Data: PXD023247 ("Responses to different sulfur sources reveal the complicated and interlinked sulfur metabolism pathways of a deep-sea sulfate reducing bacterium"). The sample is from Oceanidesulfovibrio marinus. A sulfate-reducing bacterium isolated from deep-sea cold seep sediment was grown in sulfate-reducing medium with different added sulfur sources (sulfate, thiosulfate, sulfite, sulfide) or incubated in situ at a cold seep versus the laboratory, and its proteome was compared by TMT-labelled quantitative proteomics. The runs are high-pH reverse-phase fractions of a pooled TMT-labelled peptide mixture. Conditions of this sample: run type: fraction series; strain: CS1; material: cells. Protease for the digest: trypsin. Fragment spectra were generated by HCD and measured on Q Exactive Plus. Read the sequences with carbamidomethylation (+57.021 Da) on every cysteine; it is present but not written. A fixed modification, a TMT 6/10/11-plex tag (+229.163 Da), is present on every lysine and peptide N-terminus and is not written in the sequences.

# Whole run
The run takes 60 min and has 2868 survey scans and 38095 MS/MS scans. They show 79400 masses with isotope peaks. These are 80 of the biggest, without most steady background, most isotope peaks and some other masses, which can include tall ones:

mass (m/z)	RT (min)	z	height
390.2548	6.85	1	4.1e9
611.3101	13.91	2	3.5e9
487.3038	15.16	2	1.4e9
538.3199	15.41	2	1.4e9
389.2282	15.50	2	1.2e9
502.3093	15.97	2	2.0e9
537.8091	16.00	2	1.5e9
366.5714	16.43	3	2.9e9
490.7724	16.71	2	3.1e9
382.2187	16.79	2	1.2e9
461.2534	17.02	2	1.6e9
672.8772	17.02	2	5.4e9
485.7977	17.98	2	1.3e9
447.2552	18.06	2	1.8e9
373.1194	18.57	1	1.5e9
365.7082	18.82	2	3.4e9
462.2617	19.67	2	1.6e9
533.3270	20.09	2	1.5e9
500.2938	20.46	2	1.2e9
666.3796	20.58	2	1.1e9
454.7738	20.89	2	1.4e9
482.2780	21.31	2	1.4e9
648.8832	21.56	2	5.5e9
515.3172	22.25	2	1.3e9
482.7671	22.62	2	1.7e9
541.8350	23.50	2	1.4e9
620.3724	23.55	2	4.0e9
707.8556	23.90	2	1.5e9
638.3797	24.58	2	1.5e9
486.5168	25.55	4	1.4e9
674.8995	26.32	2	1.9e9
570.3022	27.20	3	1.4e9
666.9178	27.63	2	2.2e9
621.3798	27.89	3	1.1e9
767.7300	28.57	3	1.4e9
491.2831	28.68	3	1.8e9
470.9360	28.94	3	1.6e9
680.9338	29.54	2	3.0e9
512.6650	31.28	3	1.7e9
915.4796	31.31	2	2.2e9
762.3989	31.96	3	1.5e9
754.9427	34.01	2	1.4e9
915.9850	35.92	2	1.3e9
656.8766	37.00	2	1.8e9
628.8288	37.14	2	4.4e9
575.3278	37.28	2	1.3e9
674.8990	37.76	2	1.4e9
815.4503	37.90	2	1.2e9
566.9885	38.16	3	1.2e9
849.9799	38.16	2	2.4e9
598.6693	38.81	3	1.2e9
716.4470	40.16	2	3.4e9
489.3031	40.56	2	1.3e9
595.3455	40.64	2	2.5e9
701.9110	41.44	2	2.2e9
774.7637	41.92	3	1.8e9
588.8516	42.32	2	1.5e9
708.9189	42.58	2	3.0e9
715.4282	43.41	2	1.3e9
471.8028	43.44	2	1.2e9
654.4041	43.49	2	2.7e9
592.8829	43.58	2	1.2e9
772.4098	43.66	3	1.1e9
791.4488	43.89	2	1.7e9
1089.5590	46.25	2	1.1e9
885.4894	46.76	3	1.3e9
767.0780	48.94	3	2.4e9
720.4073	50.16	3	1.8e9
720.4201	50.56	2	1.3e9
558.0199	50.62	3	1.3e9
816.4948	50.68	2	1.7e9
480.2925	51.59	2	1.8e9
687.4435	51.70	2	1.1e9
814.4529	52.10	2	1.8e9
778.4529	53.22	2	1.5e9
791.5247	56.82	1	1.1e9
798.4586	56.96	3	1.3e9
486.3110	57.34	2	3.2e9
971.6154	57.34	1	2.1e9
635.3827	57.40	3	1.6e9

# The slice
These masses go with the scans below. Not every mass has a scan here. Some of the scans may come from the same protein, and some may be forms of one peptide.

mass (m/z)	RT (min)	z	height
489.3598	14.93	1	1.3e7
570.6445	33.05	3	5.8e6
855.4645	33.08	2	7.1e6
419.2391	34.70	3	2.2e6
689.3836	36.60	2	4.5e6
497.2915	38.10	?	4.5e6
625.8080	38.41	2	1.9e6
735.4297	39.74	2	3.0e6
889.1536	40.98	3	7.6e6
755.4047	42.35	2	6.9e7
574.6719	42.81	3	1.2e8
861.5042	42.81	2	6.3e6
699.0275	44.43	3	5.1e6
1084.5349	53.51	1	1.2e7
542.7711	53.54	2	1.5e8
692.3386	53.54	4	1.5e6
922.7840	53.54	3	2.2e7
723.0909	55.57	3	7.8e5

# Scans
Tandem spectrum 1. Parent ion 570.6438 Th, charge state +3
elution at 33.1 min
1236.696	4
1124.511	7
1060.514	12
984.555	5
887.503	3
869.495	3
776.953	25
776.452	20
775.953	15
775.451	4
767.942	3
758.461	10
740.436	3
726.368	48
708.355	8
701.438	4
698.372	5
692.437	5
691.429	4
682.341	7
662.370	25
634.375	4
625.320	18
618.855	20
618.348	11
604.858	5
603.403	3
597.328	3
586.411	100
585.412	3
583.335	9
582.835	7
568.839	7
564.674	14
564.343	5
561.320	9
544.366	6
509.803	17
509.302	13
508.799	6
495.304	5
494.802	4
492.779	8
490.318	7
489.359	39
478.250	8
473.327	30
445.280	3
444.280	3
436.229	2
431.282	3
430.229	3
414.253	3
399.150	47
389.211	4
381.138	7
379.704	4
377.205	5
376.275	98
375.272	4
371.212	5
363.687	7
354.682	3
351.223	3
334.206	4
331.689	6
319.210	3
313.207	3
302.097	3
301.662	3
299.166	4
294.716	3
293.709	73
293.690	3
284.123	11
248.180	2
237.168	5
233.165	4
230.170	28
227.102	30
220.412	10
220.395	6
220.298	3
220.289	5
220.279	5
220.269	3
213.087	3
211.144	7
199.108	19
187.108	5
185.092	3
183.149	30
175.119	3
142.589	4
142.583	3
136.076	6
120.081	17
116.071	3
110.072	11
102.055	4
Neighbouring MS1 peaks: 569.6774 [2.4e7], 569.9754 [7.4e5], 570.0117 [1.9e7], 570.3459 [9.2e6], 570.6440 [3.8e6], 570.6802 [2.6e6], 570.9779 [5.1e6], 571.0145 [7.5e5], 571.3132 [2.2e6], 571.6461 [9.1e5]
Identified fragments:
102.055 immonium E
120.081 immonium F
183.149 internal PI-CO
185.092 internal DP-CO
199.108 internal TP
211.144 internal PI
213.087 internal DP
227.102 internal PE
230.170 whole tag
284.123 internal PEG
293.709 y3(2+)
302.097 internal EGD
351.223 y4(2+)
376.275 y1
377.205 b1
399.150 internal PEGD
414.253 b2-CH4SO
478.250 b2
489.359 y2
492.779 y7(2+)
561.320 b3-CH4SO
586.411 y3
597.328 a3
625.320 b3
662.370 b4-CH4SO
698.372 a4
701.438 y4
708.355 b4-H2O
726.368 b4
758.461 y5
869.495 y6-H2O
887.503 y6
984.555 y7
1060.514 b8-CH4SO
1124.511 b8
Possible peptides: {"M(ox)TFTPEGDPIK": "99%"}
From: ABC transporter substrate-binding protein (DQK91_13695, A0A6P1ZF97)

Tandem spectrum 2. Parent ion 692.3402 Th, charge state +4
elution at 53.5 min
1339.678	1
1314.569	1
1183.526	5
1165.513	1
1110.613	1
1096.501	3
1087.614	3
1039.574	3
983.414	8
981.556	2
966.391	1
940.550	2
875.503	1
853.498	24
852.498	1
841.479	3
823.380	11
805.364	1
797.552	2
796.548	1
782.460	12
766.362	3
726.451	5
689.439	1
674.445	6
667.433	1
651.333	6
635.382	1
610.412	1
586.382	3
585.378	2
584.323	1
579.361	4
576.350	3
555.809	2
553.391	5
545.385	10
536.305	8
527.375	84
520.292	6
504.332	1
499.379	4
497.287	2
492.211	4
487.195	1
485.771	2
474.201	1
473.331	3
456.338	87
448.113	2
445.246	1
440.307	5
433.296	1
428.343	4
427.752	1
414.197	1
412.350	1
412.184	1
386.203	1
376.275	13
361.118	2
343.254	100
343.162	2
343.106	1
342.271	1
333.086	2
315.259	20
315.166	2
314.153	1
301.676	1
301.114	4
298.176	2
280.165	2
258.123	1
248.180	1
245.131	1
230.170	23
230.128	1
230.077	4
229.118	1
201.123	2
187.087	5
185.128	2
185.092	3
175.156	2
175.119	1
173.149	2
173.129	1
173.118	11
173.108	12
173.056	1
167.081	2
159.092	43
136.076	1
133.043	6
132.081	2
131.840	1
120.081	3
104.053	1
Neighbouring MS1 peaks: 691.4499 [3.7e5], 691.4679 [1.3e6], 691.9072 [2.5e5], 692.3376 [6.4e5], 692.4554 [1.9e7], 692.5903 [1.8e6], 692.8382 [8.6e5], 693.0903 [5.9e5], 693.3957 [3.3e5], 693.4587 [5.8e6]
Identified fragments:
104.053 immonium M
133.043 immonium C(cam)
159.092 immonium W
230.077 internal GGD
230.170 whole tag
301.114 internal GGDA
333.086 internal CGD
343.162 internal IGGD
376.275 y1
440.307 b2
445.246 internal LMSL
448.113 internal CGDD
492.211 y6(2+)
536.305 y2
553.391 b3
610.412 b4
651.333 y3
667.433 b5
766.362 y4
782.460 b6
805.364 y5-H2O
823.380 y5
853.498 b7
966.391 y6-NH3
983.414 y6
1039.574 b8
1096.501 y7
1110.613 b9
1165.513 y8-H2O
1183.526 y8
1314.569 y9
1339.678 b12
Possible peptides: {"PIIGGDAWAGGDLMSLCGDDCK": "98%"}
From: ABC transporter substrate-binding protein (DQK91_13695, A0A6P1ZF97)

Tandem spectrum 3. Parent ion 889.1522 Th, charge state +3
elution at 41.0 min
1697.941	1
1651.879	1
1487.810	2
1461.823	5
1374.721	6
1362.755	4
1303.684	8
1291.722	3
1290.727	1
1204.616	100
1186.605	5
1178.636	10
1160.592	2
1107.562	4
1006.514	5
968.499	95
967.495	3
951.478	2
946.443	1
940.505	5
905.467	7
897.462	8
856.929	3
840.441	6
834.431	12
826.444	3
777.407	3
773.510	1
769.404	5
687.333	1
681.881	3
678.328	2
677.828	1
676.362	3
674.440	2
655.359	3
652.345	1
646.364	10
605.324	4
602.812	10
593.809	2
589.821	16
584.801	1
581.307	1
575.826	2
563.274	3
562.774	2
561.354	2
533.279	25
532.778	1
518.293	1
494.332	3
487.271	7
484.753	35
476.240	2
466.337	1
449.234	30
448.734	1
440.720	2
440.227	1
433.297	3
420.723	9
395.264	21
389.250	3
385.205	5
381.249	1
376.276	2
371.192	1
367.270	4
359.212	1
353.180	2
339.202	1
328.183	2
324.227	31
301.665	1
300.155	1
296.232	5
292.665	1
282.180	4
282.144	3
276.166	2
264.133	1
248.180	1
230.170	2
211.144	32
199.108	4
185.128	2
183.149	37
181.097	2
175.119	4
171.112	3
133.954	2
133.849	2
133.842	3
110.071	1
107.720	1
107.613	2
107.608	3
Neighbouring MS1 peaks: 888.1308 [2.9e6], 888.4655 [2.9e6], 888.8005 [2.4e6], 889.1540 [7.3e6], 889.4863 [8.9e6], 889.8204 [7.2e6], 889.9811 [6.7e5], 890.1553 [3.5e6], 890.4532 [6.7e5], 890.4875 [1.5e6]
Identified fragments:
171.112 internal AV
175.119 y1
181.097 internal PT-H2O
183.149 internal PI-CO
185.128 internal IA
199.108 internal PT
211.144 internal PI
230.170 whole tag
276.166 y2
282.144 internal PTT-H2O
282.180 internal API
300.155 internal PTT
324.227 internal PII
339.202 internal GAPI
359.212 b1
371.192 internal PTTA
381.249 internal IAVP
389.250 y3
395.264 internal APII
487.271 b2
494.332 internal PIIAV
518.293 y4
593.809 y12-H2O(2+)
602.812 y12(2+)
605.324 y5
652.345 y13(2+)
655.359 b4
676.362 y6
769.404 b5
777.407 y7
834.431 y8
840.441 b6
897.462 b7
905.467 y9
940.505 y20-NH3(2+)
951.478 b8-NH3
968.499 b8
1006.514 y10
1107.562 y11
1178.636 b10
1186.605 y12-H2O
1204.616 y12
1291.722 b11
1303.684 y13
1362.755 b12
1374.721 y14
1461.823 b13
1487.810 y15
1697.941 y17
Possible peptides: {"EQPANAGAPIIAVPTTAGTASEITR": "99%"}
From: Iron-containing alcohol dehydrogenase (E8L03_05130, A0ABX6NKP1)

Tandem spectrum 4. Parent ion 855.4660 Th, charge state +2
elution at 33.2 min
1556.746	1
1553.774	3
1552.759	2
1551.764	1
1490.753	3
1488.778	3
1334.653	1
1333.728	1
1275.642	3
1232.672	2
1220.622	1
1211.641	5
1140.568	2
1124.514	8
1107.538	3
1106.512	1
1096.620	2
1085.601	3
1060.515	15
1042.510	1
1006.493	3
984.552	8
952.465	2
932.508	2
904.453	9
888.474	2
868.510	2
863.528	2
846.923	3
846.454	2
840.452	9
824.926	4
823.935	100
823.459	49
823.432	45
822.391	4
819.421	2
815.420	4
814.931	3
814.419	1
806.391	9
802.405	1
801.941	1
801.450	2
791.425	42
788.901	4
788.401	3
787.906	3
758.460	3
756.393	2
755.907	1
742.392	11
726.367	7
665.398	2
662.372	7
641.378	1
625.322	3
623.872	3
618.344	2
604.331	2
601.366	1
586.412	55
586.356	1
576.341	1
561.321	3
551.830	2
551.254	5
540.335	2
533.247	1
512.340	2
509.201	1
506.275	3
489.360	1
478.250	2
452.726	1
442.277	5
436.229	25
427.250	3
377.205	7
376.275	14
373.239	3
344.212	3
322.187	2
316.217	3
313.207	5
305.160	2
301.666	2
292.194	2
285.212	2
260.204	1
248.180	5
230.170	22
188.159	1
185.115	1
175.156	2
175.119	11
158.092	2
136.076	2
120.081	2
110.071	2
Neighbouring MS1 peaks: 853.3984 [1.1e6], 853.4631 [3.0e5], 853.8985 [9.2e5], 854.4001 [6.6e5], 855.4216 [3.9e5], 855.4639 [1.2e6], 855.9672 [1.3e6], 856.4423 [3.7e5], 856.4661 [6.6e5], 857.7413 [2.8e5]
Same neutral mass as scan 1, at another charge and at about the same time. Recurring here: scan 1's b3, b4, b8, y1, y2, y3, y5 and y7.
Identified fragments:
120.081 immonium F
230.170 whole tag
376.275 y1
377.205 b1
478.250 b2
489.360 y2
561.321 b3-CH4SO
586.412 y3
625.322 b3
662.372 b4-CH4SO
726.367 b4
758.460 y5
823.459 precursor-CH4SO(2+)
846.454 precursor-H2O(2+)
952.465 b6
984.552 y7
1060.515 b8-CH4SO
1085.601 y8
1106.512 b8-H2O
1124.514 b8
1232.672 y9
1333.728 y10
1334.653 b10
Possible peptides: {"M(ox)TFTPEGDPIK": "99%"}
From: ABC transporter substrate-binding protein (DQK91_13695, A0A6P1ZF97)

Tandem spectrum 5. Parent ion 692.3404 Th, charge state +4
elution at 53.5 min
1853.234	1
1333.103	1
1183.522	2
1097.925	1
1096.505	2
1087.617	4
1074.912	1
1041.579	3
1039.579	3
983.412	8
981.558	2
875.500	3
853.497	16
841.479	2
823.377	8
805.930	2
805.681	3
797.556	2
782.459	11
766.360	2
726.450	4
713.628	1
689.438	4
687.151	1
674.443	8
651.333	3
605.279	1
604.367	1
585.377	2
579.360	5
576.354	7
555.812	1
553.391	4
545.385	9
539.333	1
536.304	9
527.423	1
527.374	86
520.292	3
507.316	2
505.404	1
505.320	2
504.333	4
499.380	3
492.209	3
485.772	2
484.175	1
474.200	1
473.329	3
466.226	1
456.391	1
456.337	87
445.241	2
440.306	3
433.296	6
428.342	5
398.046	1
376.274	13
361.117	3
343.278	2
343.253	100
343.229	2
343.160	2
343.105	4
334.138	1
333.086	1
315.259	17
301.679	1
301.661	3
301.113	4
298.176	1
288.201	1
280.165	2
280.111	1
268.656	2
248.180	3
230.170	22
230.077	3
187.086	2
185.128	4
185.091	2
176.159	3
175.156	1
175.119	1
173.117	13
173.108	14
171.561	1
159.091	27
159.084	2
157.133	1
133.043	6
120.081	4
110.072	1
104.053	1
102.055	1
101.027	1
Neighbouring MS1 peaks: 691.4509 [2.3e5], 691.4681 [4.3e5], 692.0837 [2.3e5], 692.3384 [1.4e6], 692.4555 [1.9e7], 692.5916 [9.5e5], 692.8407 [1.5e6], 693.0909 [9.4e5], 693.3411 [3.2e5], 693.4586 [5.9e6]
Same precursor as scan 2 and at about the same time. Recurring here: scan 2's y2, y3, y4, y5, y6, y6(2+), y7 and y8.
Identified fragments:
104.053 immonium M
133.043 immonium C(cam)
159.091 immonium W
230.170 whole tag
268.656 y2(2+)
376.274 y1
440.306 b2
492.209 y6(2+)
536.304 y2
553.391 b3
651.333 y3
766.360 y4
782.459 b6
823.377 y5
853.497 b7
983.412 y6
1039.579 b8
1096.505 y7
1183.522 y8
Possible peptides: {"PIIGGDAWAGGDLMSLCGDDCK": "98%"}
From: ABC transporter substrate-binding protein (DQK91_13695, A0A6P1ZF97)

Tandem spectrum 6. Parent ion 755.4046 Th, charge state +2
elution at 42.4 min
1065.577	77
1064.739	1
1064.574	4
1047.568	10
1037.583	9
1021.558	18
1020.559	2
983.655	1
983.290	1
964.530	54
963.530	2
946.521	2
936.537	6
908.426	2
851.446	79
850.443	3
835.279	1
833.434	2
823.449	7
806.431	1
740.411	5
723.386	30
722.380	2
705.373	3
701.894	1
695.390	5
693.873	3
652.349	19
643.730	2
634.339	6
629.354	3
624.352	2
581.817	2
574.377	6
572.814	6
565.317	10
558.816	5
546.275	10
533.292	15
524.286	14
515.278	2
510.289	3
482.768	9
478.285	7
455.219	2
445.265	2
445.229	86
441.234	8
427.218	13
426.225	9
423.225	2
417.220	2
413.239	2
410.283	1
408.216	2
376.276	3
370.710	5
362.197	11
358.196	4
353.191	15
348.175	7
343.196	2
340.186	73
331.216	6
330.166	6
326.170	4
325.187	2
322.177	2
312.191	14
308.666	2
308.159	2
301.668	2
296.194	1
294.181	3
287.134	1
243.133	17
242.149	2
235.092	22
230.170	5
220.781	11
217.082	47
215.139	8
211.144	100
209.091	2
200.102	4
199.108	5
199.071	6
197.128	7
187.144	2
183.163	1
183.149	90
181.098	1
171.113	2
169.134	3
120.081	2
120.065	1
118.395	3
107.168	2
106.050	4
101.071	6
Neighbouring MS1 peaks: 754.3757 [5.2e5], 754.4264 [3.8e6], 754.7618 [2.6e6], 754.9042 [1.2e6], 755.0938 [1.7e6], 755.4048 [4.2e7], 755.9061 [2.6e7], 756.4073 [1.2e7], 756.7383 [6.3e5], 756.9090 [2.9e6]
Identified fragments:
101.071 immonium Q
106.050 y1
120.081 immonium F
171.113 internal TP-CO
181.098 internal TP-H2O
183.149 internal PL-CO
187.144 internal LT-CO
197.128 internal LT-H2O
199.108 internal TP
200.102 internal AQ
211.144 internal PL
215.139 internal LT
217.082 y2-H2O
230.170 whole tag
235.092 y2
242.149 internal QL
243.133 internal LE
287.134 internal SAQ
294.181 internal LTP-H2O
312.191 internal LTP
322.177 internal PLE-H2O
325.187 internal QLT-H2O
330.166 y3-H2O
331.216 b1
340.186 internal PLE
343.196 internal QLT
348.175 y3
427.218 y4-H2O
441.234 internal TPLE
445.229 y4
478.285 b2
546.275 y5
565.317 b3
624.352 a4
634.339 b4-H2O
652.349 b4
695.390 a5
705.373 b5-H2O
723.386 b5
823.449 a6
833.434 b6-H2O
851.446 b6
936.537 a7
946.521 b7-H2O
964.530 b7
1037.583 a8
1047.568 b8-H2O
1065.577 b8
Possible peptides: {"TFSSAQLTPLES": "99%"}
From: Biotin--[acetyl-CoA-carboxylase] ligase (E8L03_04530, A0ABX6NCA9)

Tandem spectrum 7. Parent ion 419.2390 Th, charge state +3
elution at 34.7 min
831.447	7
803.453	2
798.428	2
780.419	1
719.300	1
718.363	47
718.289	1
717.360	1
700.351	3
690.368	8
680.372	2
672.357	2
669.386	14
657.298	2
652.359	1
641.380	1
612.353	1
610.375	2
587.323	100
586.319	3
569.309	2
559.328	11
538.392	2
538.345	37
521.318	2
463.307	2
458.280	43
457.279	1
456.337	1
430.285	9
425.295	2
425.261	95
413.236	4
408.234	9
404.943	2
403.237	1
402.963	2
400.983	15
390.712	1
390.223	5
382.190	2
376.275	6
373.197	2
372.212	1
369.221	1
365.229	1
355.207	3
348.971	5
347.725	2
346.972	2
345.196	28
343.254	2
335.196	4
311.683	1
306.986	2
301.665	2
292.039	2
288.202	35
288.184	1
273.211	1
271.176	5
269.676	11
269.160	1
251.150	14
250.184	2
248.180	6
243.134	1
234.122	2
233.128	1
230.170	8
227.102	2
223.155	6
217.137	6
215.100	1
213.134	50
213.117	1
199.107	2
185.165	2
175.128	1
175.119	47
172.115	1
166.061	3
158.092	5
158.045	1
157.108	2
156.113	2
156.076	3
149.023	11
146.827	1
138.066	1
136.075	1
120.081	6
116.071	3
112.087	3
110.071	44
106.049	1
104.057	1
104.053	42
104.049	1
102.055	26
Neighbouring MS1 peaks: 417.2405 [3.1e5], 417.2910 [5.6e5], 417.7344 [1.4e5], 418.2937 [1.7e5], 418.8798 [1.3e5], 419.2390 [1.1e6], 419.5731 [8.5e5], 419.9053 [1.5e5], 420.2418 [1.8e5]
Identified fragments:
104.053 immonium M
110.071 immonium H
112.087 immonium R-NH3
157.108 y1-H2O
158.092 y1-NH3
175.119 y1
213.134 y3(2+)
223.155 internal IH-CO
230.170 whole tag
243.134 internal LQ(deam)
251.150 internal IH
269.676 y4(2+)
271.176 y2-NH3
288.202 y2
335.196 y5(2+)
345.196 b1
382.190 internal MIH
408.234 y3-NH3
413.236 precursor-H2O(3+)
425.261 y3
430.285 a2
458.280 b2
521.318 y4-NH3
538.345 y4
559.328 a3
569.309 b3-H2O
587.323 b3
652.359 y5-NH3
669.386 y5
690.368 a4
700.351 b4-H2O
718.363 b4
798.428 y6
803.453 a5
831.447 b5
Possible peptides: {"DLQ(deam)MIHLR": "99%"}
From: NADH-quinone oxidoreductase subunit C (DQK91_08935, A0A6P1ZKU9)

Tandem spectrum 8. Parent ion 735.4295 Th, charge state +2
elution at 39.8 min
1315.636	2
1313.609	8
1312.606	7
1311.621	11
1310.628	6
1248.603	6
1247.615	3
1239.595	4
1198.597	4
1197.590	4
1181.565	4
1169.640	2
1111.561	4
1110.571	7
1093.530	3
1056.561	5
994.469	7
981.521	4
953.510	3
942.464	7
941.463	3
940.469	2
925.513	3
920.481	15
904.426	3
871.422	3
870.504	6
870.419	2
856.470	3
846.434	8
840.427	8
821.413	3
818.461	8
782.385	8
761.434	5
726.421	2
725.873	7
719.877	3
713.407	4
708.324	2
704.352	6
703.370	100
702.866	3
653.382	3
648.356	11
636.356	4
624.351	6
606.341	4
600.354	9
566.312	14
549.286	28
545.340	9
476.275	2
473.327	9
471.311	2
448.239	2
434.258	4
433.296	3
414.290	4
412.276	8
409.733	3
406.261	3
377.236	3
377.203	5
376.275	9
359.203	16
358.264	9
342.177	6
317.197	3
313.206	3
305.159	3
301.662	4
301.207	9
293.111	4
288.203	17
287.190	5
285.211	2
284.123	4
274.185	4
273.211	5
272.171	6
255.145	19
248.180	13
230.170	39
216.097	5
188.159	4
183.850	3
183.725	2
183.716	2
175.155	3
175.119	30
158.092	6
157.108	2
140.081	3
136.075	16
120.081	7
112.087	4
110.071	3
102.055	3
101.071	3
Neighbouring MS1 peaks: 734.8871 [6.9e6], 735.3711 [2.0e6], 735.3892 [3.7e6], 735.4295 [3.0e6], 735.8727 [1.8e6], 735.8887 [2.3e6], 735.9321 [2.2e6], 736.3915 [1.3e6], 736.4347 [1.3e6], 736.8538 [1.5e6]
Identified fragments:
102.055 immonium E
112.087 immonium R-NH3
157.108 y1-H2O
158.092 y1-NH3
175.119 y1
230.170 whole tag
273.211 a1
288.203 y2
301.207 b1
414.290 b2
471.311 b3
545.340 y5
600.354 b4
726.421 precursor-H2O(2+)
870.504 y8
925.513 b7
1056.561 y10
1169.640 y11
Possible peptides: {"ALGEPVEGLSLR": "99%"}
From: Iron-containing alcohol dehydrogenase (E8L03_05130, A0ABX6NKP1)

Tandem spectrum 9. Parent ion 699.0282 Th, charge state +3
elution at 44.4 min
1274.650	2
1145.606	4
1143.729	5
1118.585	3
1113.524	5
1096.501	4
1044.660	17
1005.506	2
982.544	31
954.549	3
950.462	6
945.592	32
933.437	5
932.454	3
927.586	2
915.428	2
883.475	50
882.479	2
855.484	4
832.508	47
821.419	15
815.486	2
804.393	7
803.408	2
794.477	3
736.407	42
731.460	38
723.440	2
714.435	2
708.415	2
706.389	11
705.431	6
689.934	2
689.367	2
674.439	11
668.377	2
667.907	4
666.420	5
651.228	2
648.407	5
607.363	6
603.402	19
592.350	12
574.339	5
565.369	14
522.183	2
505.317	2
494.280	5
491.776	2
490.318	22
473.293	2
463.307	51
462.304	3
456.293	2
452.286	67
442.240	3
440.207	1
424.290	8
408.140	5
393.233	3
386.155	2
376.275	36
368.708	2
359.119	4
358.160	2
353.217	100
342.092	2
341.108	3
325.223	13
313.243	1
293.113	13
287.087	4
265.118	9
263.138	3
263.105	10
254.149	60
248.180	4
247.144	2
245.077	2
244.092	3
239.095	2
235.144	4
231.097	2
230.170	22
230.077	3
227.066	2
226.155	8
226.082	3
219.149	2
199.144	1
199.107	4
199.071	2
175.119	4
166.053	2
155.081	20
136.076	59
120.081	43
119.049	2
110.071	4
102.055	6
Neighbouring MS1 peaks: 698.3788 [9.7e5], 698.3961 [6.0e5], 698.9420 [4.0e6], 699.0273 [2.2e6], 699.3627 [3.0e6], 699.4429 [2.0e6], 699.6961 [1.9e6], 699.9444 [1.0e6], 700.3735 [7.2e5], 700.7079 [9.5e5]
Identified fragments:
102.055 immonium E
120.081 immonium F
136.076 immonium Y
230.170 whole tag
341.108 internal EDN-H2O
359.119 internal EDN
376.275 y1
393.233 b1
408.140 internal YED
463.307 y2
494.280 b2
522.183 internal YEDN
574.339 y3-H2O
592.350 y3
607.363 b3
689.367 y4-NH3
706.389 y4
708.415 a4
736.407 b4
803.408 y5-H2O
804.393 y5-NH3
821.419 y5
855.484 a5
883.475 b5
932.454 y6-H2O
933.437 y6-NH3
950.462 y6
954.549 a6
982.544 b6
1096.501 y7-NH3
1113.524 y7
1145.606 b7
1274.650 b8
Possible peptides: {"YTLEFVYEDNESK": "99%"}
From: ABC transporter substrate-binding protein (DQK91_13695, A0A6P1ZF97)

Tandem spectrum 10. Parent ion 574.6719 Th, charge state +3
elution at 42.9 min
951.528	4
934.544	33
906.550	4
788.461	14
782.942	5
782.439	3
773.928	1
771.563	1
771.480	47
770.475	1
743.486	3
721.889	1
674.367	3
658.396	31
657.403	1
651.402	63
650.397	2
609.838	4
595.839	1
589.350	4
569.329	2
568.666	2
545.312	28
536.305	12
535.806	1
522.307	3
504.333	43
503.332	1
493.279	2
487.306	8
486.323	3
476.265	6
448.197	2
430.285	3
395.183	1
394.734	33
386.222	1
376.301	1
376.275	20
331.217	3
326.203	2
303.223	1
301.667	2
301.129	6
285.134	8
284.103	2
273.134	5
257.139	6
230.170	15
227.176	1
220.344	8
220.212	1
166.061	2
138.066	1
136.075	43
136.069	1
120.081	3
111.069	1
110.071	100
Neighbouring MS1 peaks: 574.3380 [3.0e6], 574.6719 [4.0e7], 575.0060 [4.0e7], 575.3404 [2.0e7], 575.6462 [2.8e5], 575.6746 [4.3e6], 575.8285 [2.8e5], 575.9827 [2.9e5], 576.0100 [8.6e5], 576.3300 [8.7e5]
Identified fragments:
110.071 immonium H
120.081 immonium F
136.075 immonium Y
227.176 internal LL
230.170 whole tag
257.139 internal HF-CO
273.134 internal YH-CO
285.134 internal HF
301.129 internal YH
303.223 a1
326.203 y3(2+)
331.217 b1
376.275 y1
386.222 y4-NH3(2+)
394.734 y4(2+)
430.285 b2
448.197 internal YHF
476.265 y5(2+)
486.323 y2-H2O
487.306 y2-NH3
504.333 y2
536.305 b7(2+)
545.312 b3
568.666 precursor-H2O(3+)
589.350 y7(2+)
609.838 b8(2+)
651.402 y3
658.396 b4
743.486 a5
771.480 b5
788.461 y4
906.550 a6
934.544 b6
951.528 y5
Possible peptides: {"TVDLLYHFQK": "99%"}
From: NADH-quinone oxidoreductase subunit C (DQK91_08935, A0A6P1ZKU9)

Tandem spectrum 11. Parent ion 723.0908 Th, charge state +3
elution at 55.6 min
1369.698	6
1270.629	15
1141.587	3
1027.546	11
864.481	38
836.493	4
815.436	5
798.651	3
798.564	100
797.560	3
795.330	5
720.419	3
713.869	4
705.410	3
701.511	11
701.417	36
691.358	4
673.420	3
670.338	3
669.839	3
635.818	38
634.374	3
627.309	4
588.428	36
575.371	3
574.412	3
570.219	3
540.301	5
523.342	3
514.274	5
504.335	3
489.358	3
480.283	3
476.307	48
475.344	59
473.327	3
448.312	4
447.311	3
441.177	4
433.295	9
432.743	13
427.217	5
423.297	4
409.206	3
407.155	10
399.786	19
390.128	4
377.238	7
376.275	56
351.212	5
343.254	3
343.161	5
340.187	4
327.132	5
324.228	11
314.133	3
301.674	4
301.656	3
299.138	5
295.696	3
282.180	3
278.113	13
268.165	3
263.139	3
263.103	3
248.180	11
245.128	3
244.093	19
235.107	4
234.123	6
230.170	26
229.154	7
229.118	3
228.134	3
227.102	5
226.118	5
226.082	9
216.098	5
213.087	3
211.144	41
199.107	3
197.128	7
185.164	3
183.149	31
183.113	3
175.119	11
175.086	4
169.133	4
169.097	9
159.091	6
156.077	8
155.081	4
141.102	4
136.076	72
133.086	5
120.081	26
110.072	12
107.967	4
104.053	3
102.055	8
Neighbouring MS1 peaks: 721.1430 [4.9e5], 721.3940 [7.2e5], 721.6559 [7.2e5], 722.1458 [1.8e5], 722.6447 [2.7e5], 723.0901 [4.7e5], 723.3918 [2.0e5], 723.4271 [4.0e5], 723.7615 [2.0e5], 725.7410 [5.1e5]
Identified fragments:
102.055 immonium E
120.081 immonium F
136.076 immonium Y
169.133 internal VP-CO
183.149 internal PL-CO
197.128 internal VP
211.144 internal PL
216.098 internal NE-CO
226.082 internal NE-H2O
226.118 internal PQ
229.118 internal EV
230.170 whole tag
244.093 internal NE
278.113 internal YN
299.138 internal YY-CO
324.228 internal PLI
327.132 internal YY
343.161 internal NEV
376.275 y1
377.238 b1
399.786 y5(2+)
407.155 internal YNE
423.297 internal VPLI
441.177 internal YYN
448.312 a2
475.344 y2
476.307 b2
570.219 internal YYNE
588.428 y3
673.420 a4
701.417 b4
701.511 y4
795.330 internal PQYYNE
798.564 y5
864.481 b5
1027.546 b6
1141.587 b7
1270.629 b8
1369.698 b9
Possible peptides: {"FVPQYYNEVPLIVK": "99%"}
From: ABC transporter substrate-binding protein (DQK91_13695, A0A6P1ZF97)

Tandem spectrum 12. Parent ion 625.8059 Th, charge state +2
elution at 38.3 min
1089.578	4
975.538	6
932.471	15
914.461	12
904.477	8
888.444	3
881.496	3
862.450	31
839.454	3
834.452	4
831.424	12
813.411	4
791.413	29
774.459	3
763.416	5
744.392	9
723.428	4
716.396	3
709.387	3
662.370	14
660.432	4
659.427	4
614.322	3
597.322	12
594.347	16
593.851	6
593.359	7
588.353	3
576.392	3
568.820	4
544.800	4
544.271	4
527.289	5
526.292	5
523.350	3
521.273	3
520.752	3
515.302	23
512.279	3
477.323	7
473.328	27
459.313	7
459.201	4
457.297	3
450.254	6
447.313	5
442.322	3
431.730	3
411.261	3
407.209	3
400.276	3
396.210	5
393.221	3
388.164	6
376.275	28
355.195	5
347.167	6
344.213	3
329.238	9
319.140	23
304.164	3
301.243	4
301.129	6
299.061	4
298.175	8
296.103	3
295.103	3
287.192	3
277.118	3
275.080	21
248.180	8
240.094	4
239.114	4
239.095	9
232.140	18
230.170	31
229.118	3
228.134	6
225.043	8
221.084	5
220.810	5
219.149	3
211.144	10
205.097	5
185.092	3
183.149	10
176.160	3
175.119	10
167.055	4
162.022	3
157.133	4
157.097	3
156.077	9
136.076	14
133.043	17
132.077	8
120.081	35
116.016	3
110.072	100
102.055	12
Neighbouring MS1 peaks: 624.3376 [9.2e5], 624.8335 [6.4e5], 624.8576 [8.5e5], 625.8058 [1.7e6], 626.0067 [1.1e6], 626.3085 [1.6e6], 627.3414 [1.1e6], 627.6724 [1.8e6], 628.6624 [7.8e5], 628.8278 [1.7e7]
Identified fragments:
110.072 immonium H
120.081 immonium F
136.076 immonium Y
230.170 whole tag
287.192 b1
301.129 y2-H2O
319.140 y2
450.254 b2
597.322 b3
716.396 a4
744.392 b4
813.411 b5-H2O
831.424 b5
904.477 a6
914.461 b6-H2O
932.471 b6
Possible peptides: {"GYFFSTHY": "70%"}
From: ABC transporter substrate-binding protein (DQK91_13695, A0A6P1ZF97), if the peptide is right

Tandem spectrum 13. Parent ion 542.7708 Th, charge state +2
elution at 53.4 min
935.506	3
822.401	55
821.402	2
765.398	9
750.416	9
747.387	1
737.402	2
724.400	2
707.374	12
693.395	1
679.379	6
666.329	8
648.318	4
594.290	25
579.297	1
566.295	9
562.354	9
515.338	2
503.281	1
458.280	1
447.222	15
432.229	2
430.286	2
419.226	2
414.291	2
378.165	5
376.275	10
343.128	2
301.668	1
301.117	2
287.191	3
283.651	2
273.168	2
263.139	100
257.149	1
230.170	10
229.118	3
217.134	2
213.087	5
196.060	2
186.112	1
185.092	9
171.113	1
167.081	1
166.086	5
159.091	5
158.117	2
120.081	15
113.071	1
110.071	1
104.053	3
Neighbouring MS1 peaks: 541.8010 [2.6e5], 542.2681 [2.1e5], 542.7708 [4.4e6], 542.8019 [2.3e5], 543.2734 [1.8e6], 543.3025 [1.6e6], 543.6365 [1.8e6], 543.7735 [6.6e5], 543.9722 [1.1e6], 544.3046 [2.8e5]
Identified fragments:
120.081 immonium F
166.086 y1
185.092 internal DP-CO
213.087 internal DP
229.118 internal LD
230.170 whole tag
263.139 y2
287.191 b1
378.165 y3
419.226 a2
447.222 b2
566.295 a3
594.290 b3
679.379 a4
707.374 b4
822.401 b5
Possible peptides: {"GCFLDPF": "98%"}
From: ABC transporter substrate-binding protein (DQK91_13695, A0A6P1ZF97)

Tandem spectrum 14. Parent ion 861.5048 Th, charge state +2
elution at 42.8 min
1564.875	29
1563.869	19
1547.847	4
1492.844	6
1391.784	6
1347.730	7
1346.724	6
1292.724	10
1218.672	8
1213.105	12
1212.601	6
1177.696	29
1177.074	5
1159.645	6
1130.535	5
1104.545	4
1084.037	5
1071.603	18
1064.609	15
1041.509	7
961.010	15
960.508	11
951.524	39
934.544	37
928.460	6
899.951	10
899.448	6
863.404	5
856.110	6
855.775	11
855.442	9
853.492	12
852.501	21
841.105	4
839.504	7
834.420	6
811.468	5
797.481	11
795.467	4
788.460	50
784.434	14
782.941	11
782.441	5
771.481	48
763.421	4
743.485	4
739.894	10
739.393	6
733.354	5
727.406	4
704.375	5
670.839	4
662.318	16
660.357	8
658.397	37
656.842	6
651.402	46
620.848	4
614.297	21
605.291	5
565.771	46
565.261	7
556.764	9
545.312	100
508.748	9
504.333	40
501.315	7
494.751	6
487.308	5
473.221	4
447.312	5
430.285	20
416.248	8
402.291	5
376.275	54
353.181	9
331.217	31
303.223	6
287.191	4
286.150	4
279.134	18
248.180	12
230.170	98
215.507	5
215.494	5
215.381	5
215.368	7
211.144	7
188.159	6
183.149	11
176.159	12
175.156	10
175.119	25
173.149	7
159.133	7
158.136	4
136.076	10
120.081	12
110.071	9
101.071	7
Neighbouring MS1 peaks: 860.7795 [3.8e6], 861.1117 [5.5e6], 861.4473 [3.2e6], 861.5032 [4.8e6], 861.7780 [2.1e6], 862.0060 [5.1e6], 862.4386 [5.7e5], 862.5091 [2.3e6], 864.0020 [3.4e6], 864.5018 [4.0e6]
Same neutral mass as scan 10, at another charge and at about the same time. The peaks in common include that scan's b4, b5, b6, y1, y2, y3, y4 and y5.
Identified fragments:
101.071 immonium Q
110.071 immonium H
120.081 immonium F
136.076 immonium Y
230.170 whole tag
303.223 a1
331.217 b1
376.275 y1
402.291 a2
430.285 b2
487.308 y2-NH3
504.333 y2
545.312 b3
651.402 y3
658.397 b4
743.485 a5
771.481 b5
788.460 y4
852.501 precursor-H2O(2+)
934.544 b6
951.524 y5
1064.609 y6
1071.603 b7
1177.696 y7
1218.672 b8
1292.724 y8
1346.724 b9
1347.730 b9 M+1
1391.784 y9
Possible peptides: {"TVDLLYHFQK": "99%"}
From: NADH-quinone oxidoreductase subunit C (DQK91_08935, A0A6P1ZKU9)

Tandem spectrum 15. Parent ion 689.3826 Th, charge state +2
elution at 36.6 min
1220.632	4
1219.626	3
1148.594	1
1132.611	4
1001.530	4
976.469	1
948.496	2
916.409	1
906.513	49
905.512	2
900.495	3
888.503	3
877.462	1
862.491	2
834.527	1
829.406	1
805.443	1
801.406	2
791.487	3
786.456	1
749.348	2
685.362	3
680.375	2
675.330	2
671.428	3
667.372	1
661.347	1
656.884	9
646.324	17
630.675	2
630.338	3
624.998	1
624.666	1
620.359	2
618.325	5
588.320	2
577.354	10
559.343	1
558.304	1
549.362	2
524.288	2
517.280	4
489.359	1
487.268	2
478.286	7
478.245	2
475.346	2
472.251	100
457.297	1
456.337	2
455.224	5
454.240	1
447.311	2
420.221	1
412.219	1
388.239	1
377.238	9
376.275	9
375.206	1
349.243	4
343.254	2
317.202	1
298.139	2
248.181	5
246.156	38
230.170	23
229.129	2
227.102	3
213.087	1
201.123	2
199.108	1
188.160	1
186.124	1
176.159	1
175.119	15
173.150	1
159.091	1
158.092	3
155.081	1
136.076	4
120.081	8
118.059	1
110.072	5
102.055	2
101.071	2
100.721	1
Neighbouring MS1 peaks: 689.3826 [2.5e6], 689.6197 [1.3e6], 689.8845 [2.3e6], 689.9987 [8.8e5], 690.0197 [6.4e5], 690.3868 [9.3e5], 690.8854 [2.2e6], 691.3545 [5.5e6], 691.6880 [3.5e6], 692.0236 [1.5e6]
Identified fragments:
102.055 immonium E
120.081 immonium F
158.092 y1-NH3
175.119 y1
199.108 internal PE-CO
201.123 internal TV
213.087 internal DP
227.102 internal PE
229.129 y2-NH3
230.170 whole tag
246.156 y2
298.139 internal PEA
349.243 a1
377.238 b1
454.240 y4-H2O
455.224 y4-NH3
472.251 y4
478.286 b2
549.362 a3
559.343 b3-H2O
577.354 b3
680.375 precursor-H2O(2+)
791.487 b5
801.406 y7
888.503 b6-H2O
906.513 b6
1001.530 y9
1132.611 b8
Possible peptides: {"FTVITDPEAR": "99%"}
From: Iron-containing alcohol dehydrogenase (E8L03_05130, A0ABX6NKP1)

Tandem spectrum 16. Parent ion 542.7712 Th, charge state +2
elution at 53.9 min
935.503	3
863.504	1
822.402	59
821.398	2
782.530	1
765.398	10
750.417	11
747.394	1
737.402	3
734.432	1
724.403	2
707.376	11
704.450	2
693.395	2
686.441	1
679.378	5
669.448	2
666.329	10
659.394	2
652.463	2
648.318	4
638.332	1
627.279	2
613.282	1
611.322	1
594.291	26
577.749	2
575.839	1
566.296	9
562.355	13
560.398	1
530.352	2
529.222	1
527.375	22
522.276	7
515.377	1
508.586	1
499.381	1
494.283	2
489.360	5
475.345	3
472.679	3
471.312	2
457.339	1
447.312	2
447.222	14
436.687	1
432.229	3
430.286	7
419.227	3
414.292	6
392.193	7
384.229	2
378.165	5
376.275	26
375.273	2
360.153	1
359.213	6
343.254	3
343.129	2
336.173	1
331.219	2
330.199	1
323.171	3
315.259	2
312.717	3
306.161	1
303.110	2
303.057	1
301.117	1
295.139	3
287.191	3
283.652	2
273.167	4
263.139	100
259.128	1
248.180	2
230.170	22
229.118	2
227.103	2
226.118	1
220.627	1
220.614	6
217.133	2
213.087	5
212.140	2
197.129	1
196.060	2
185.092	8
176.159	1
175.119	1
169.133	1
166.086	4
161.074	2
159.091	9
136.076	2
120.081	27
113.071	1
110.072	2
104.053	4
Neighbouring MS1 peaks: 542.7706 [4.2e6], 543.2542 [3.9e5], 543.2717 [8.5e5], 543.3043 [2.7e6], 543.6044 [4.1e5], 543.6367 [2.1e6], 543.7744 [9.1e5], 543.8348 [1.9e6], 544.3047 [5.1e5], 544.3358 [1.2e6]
Same precursor as scan 13. The peaks in common include that scan's b1, b2, b3, b4, b5, y1, y2 and y3.
Identified fragments:
120.081 immonium F
166.086 y1
185.092 internal DP-CO
213.087 internal DP
229.118 internal LD
230.170 whole tag
263.139 y2
287.191 b1
360.153 y3-H2O
378.165 y3
419.227 a2
447.222 b2
566.296 a3
594.291 b3
679.378 a4
707.376 b4
822.402 b5
Possible peptides: {"GCFLDPF": "95%"}
From: ABC transporter substrate-binding protein (DQK91_13695, A0A6P1ZF97)

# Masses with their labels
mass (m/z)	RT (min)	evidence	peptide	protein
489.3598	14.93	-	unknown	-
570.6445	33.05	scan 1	M(ox)TFTPEGDPIK	ABC transporter substrate-binding protein (A0A6P1ZF97)
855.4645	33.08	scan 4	M(ox)TFTPEGDPIK	ABC transporter substrate-binding protein (A0A6P1ZF97)
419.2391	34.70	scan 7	DLQ(deam)MIHLR	NADH-quinone oxidoreductase subunit C (A0A6P1ZKU9)
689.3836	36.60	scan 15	FTVITDPEAR	Iron-containing alcohol dehydrogenase (A0ABX6NKP1)
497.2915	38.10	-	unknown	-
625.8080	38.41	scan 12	GYFFSTHY (uncertain)	ABC transporter substrate-binding protein (A0A6P1ZF97), if the peptide is right
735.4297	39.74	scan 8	ALGEPVEGLSLR	Iron-containing alcohol dehydrogenase (A0ABX6NKP1)
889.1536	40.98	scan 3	EQPANAGAPIIAVPTTAGTASEITR	Iron-containing alcohol dehydrogenase (A0ABX6NKP1)
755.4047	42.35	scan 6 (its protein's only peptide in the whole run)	TFSSAQLTPLES	Biotin--[acetyl-CoA-carboxylase] ligase (A0ABX6NCA9) (rests on one peptide)
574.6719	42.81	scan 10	TVDLLYHFQK	NADH-quinone oxidoreductase subunit C (A0A6P1ZKU9)
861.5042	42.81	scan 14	TVDLLYHFQK	NADH-quinone oxidoreductase subunit C (A0A6P1ZKU9)
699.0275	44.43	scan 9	YTLEFVYEDNESK	ABC transporter substrate-binding protein (A0A6P1ZF97)
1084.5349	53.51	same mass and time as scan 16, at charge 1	GCFLDPF	ABC transporter substrate-binding protein (A0A6P1ZF97)
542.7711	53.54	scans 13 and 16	GCFLDPF	ABC transporter substrate-binding protein (A0A6P1ZF97)
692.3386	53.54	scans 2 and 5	PIIGGDAWAGGDLMSLCGDDCK	ABC transporter substrate-binding protein (A0A6P1ZF97)
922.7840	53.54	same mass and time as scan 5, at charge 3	PIIGGDAWAGGDLMSLCGDDCK	ABC transporter substrate-binding protein (A0A6P1ZF97)
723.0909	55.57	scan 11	FVPQYYNEVPLIVK	ABC transporter substrate-binding protein (A0A6P1ZF97)

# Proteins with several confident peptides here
- Scans 1, 2, 4, 5, 9, 11, 13 and 16: 5 peptides of ABC transporter substrate-binding protein (DQK91_13695, A0A6P1ZF97). These scans cover residues 67-79, 142-148, 226-239, 249-270 and 354-364 of its 385 residues. Scan 12 may belong here too.
- Scans 3, 8 and 15: 3 peptides of Iron-containing alcohol dehydrogenase (E8L03_05130, A0ABX6NKP1). These scans cover residues 123-157 and 305-316 of its 382 residues.
- Scans 7, 10 and 14: 2 peptides of NADH-quinone oxidoreductase subunit C (DQK91_08935, A0A6P1ZKU9). These scans cover residues 41-58 of its 124 residues.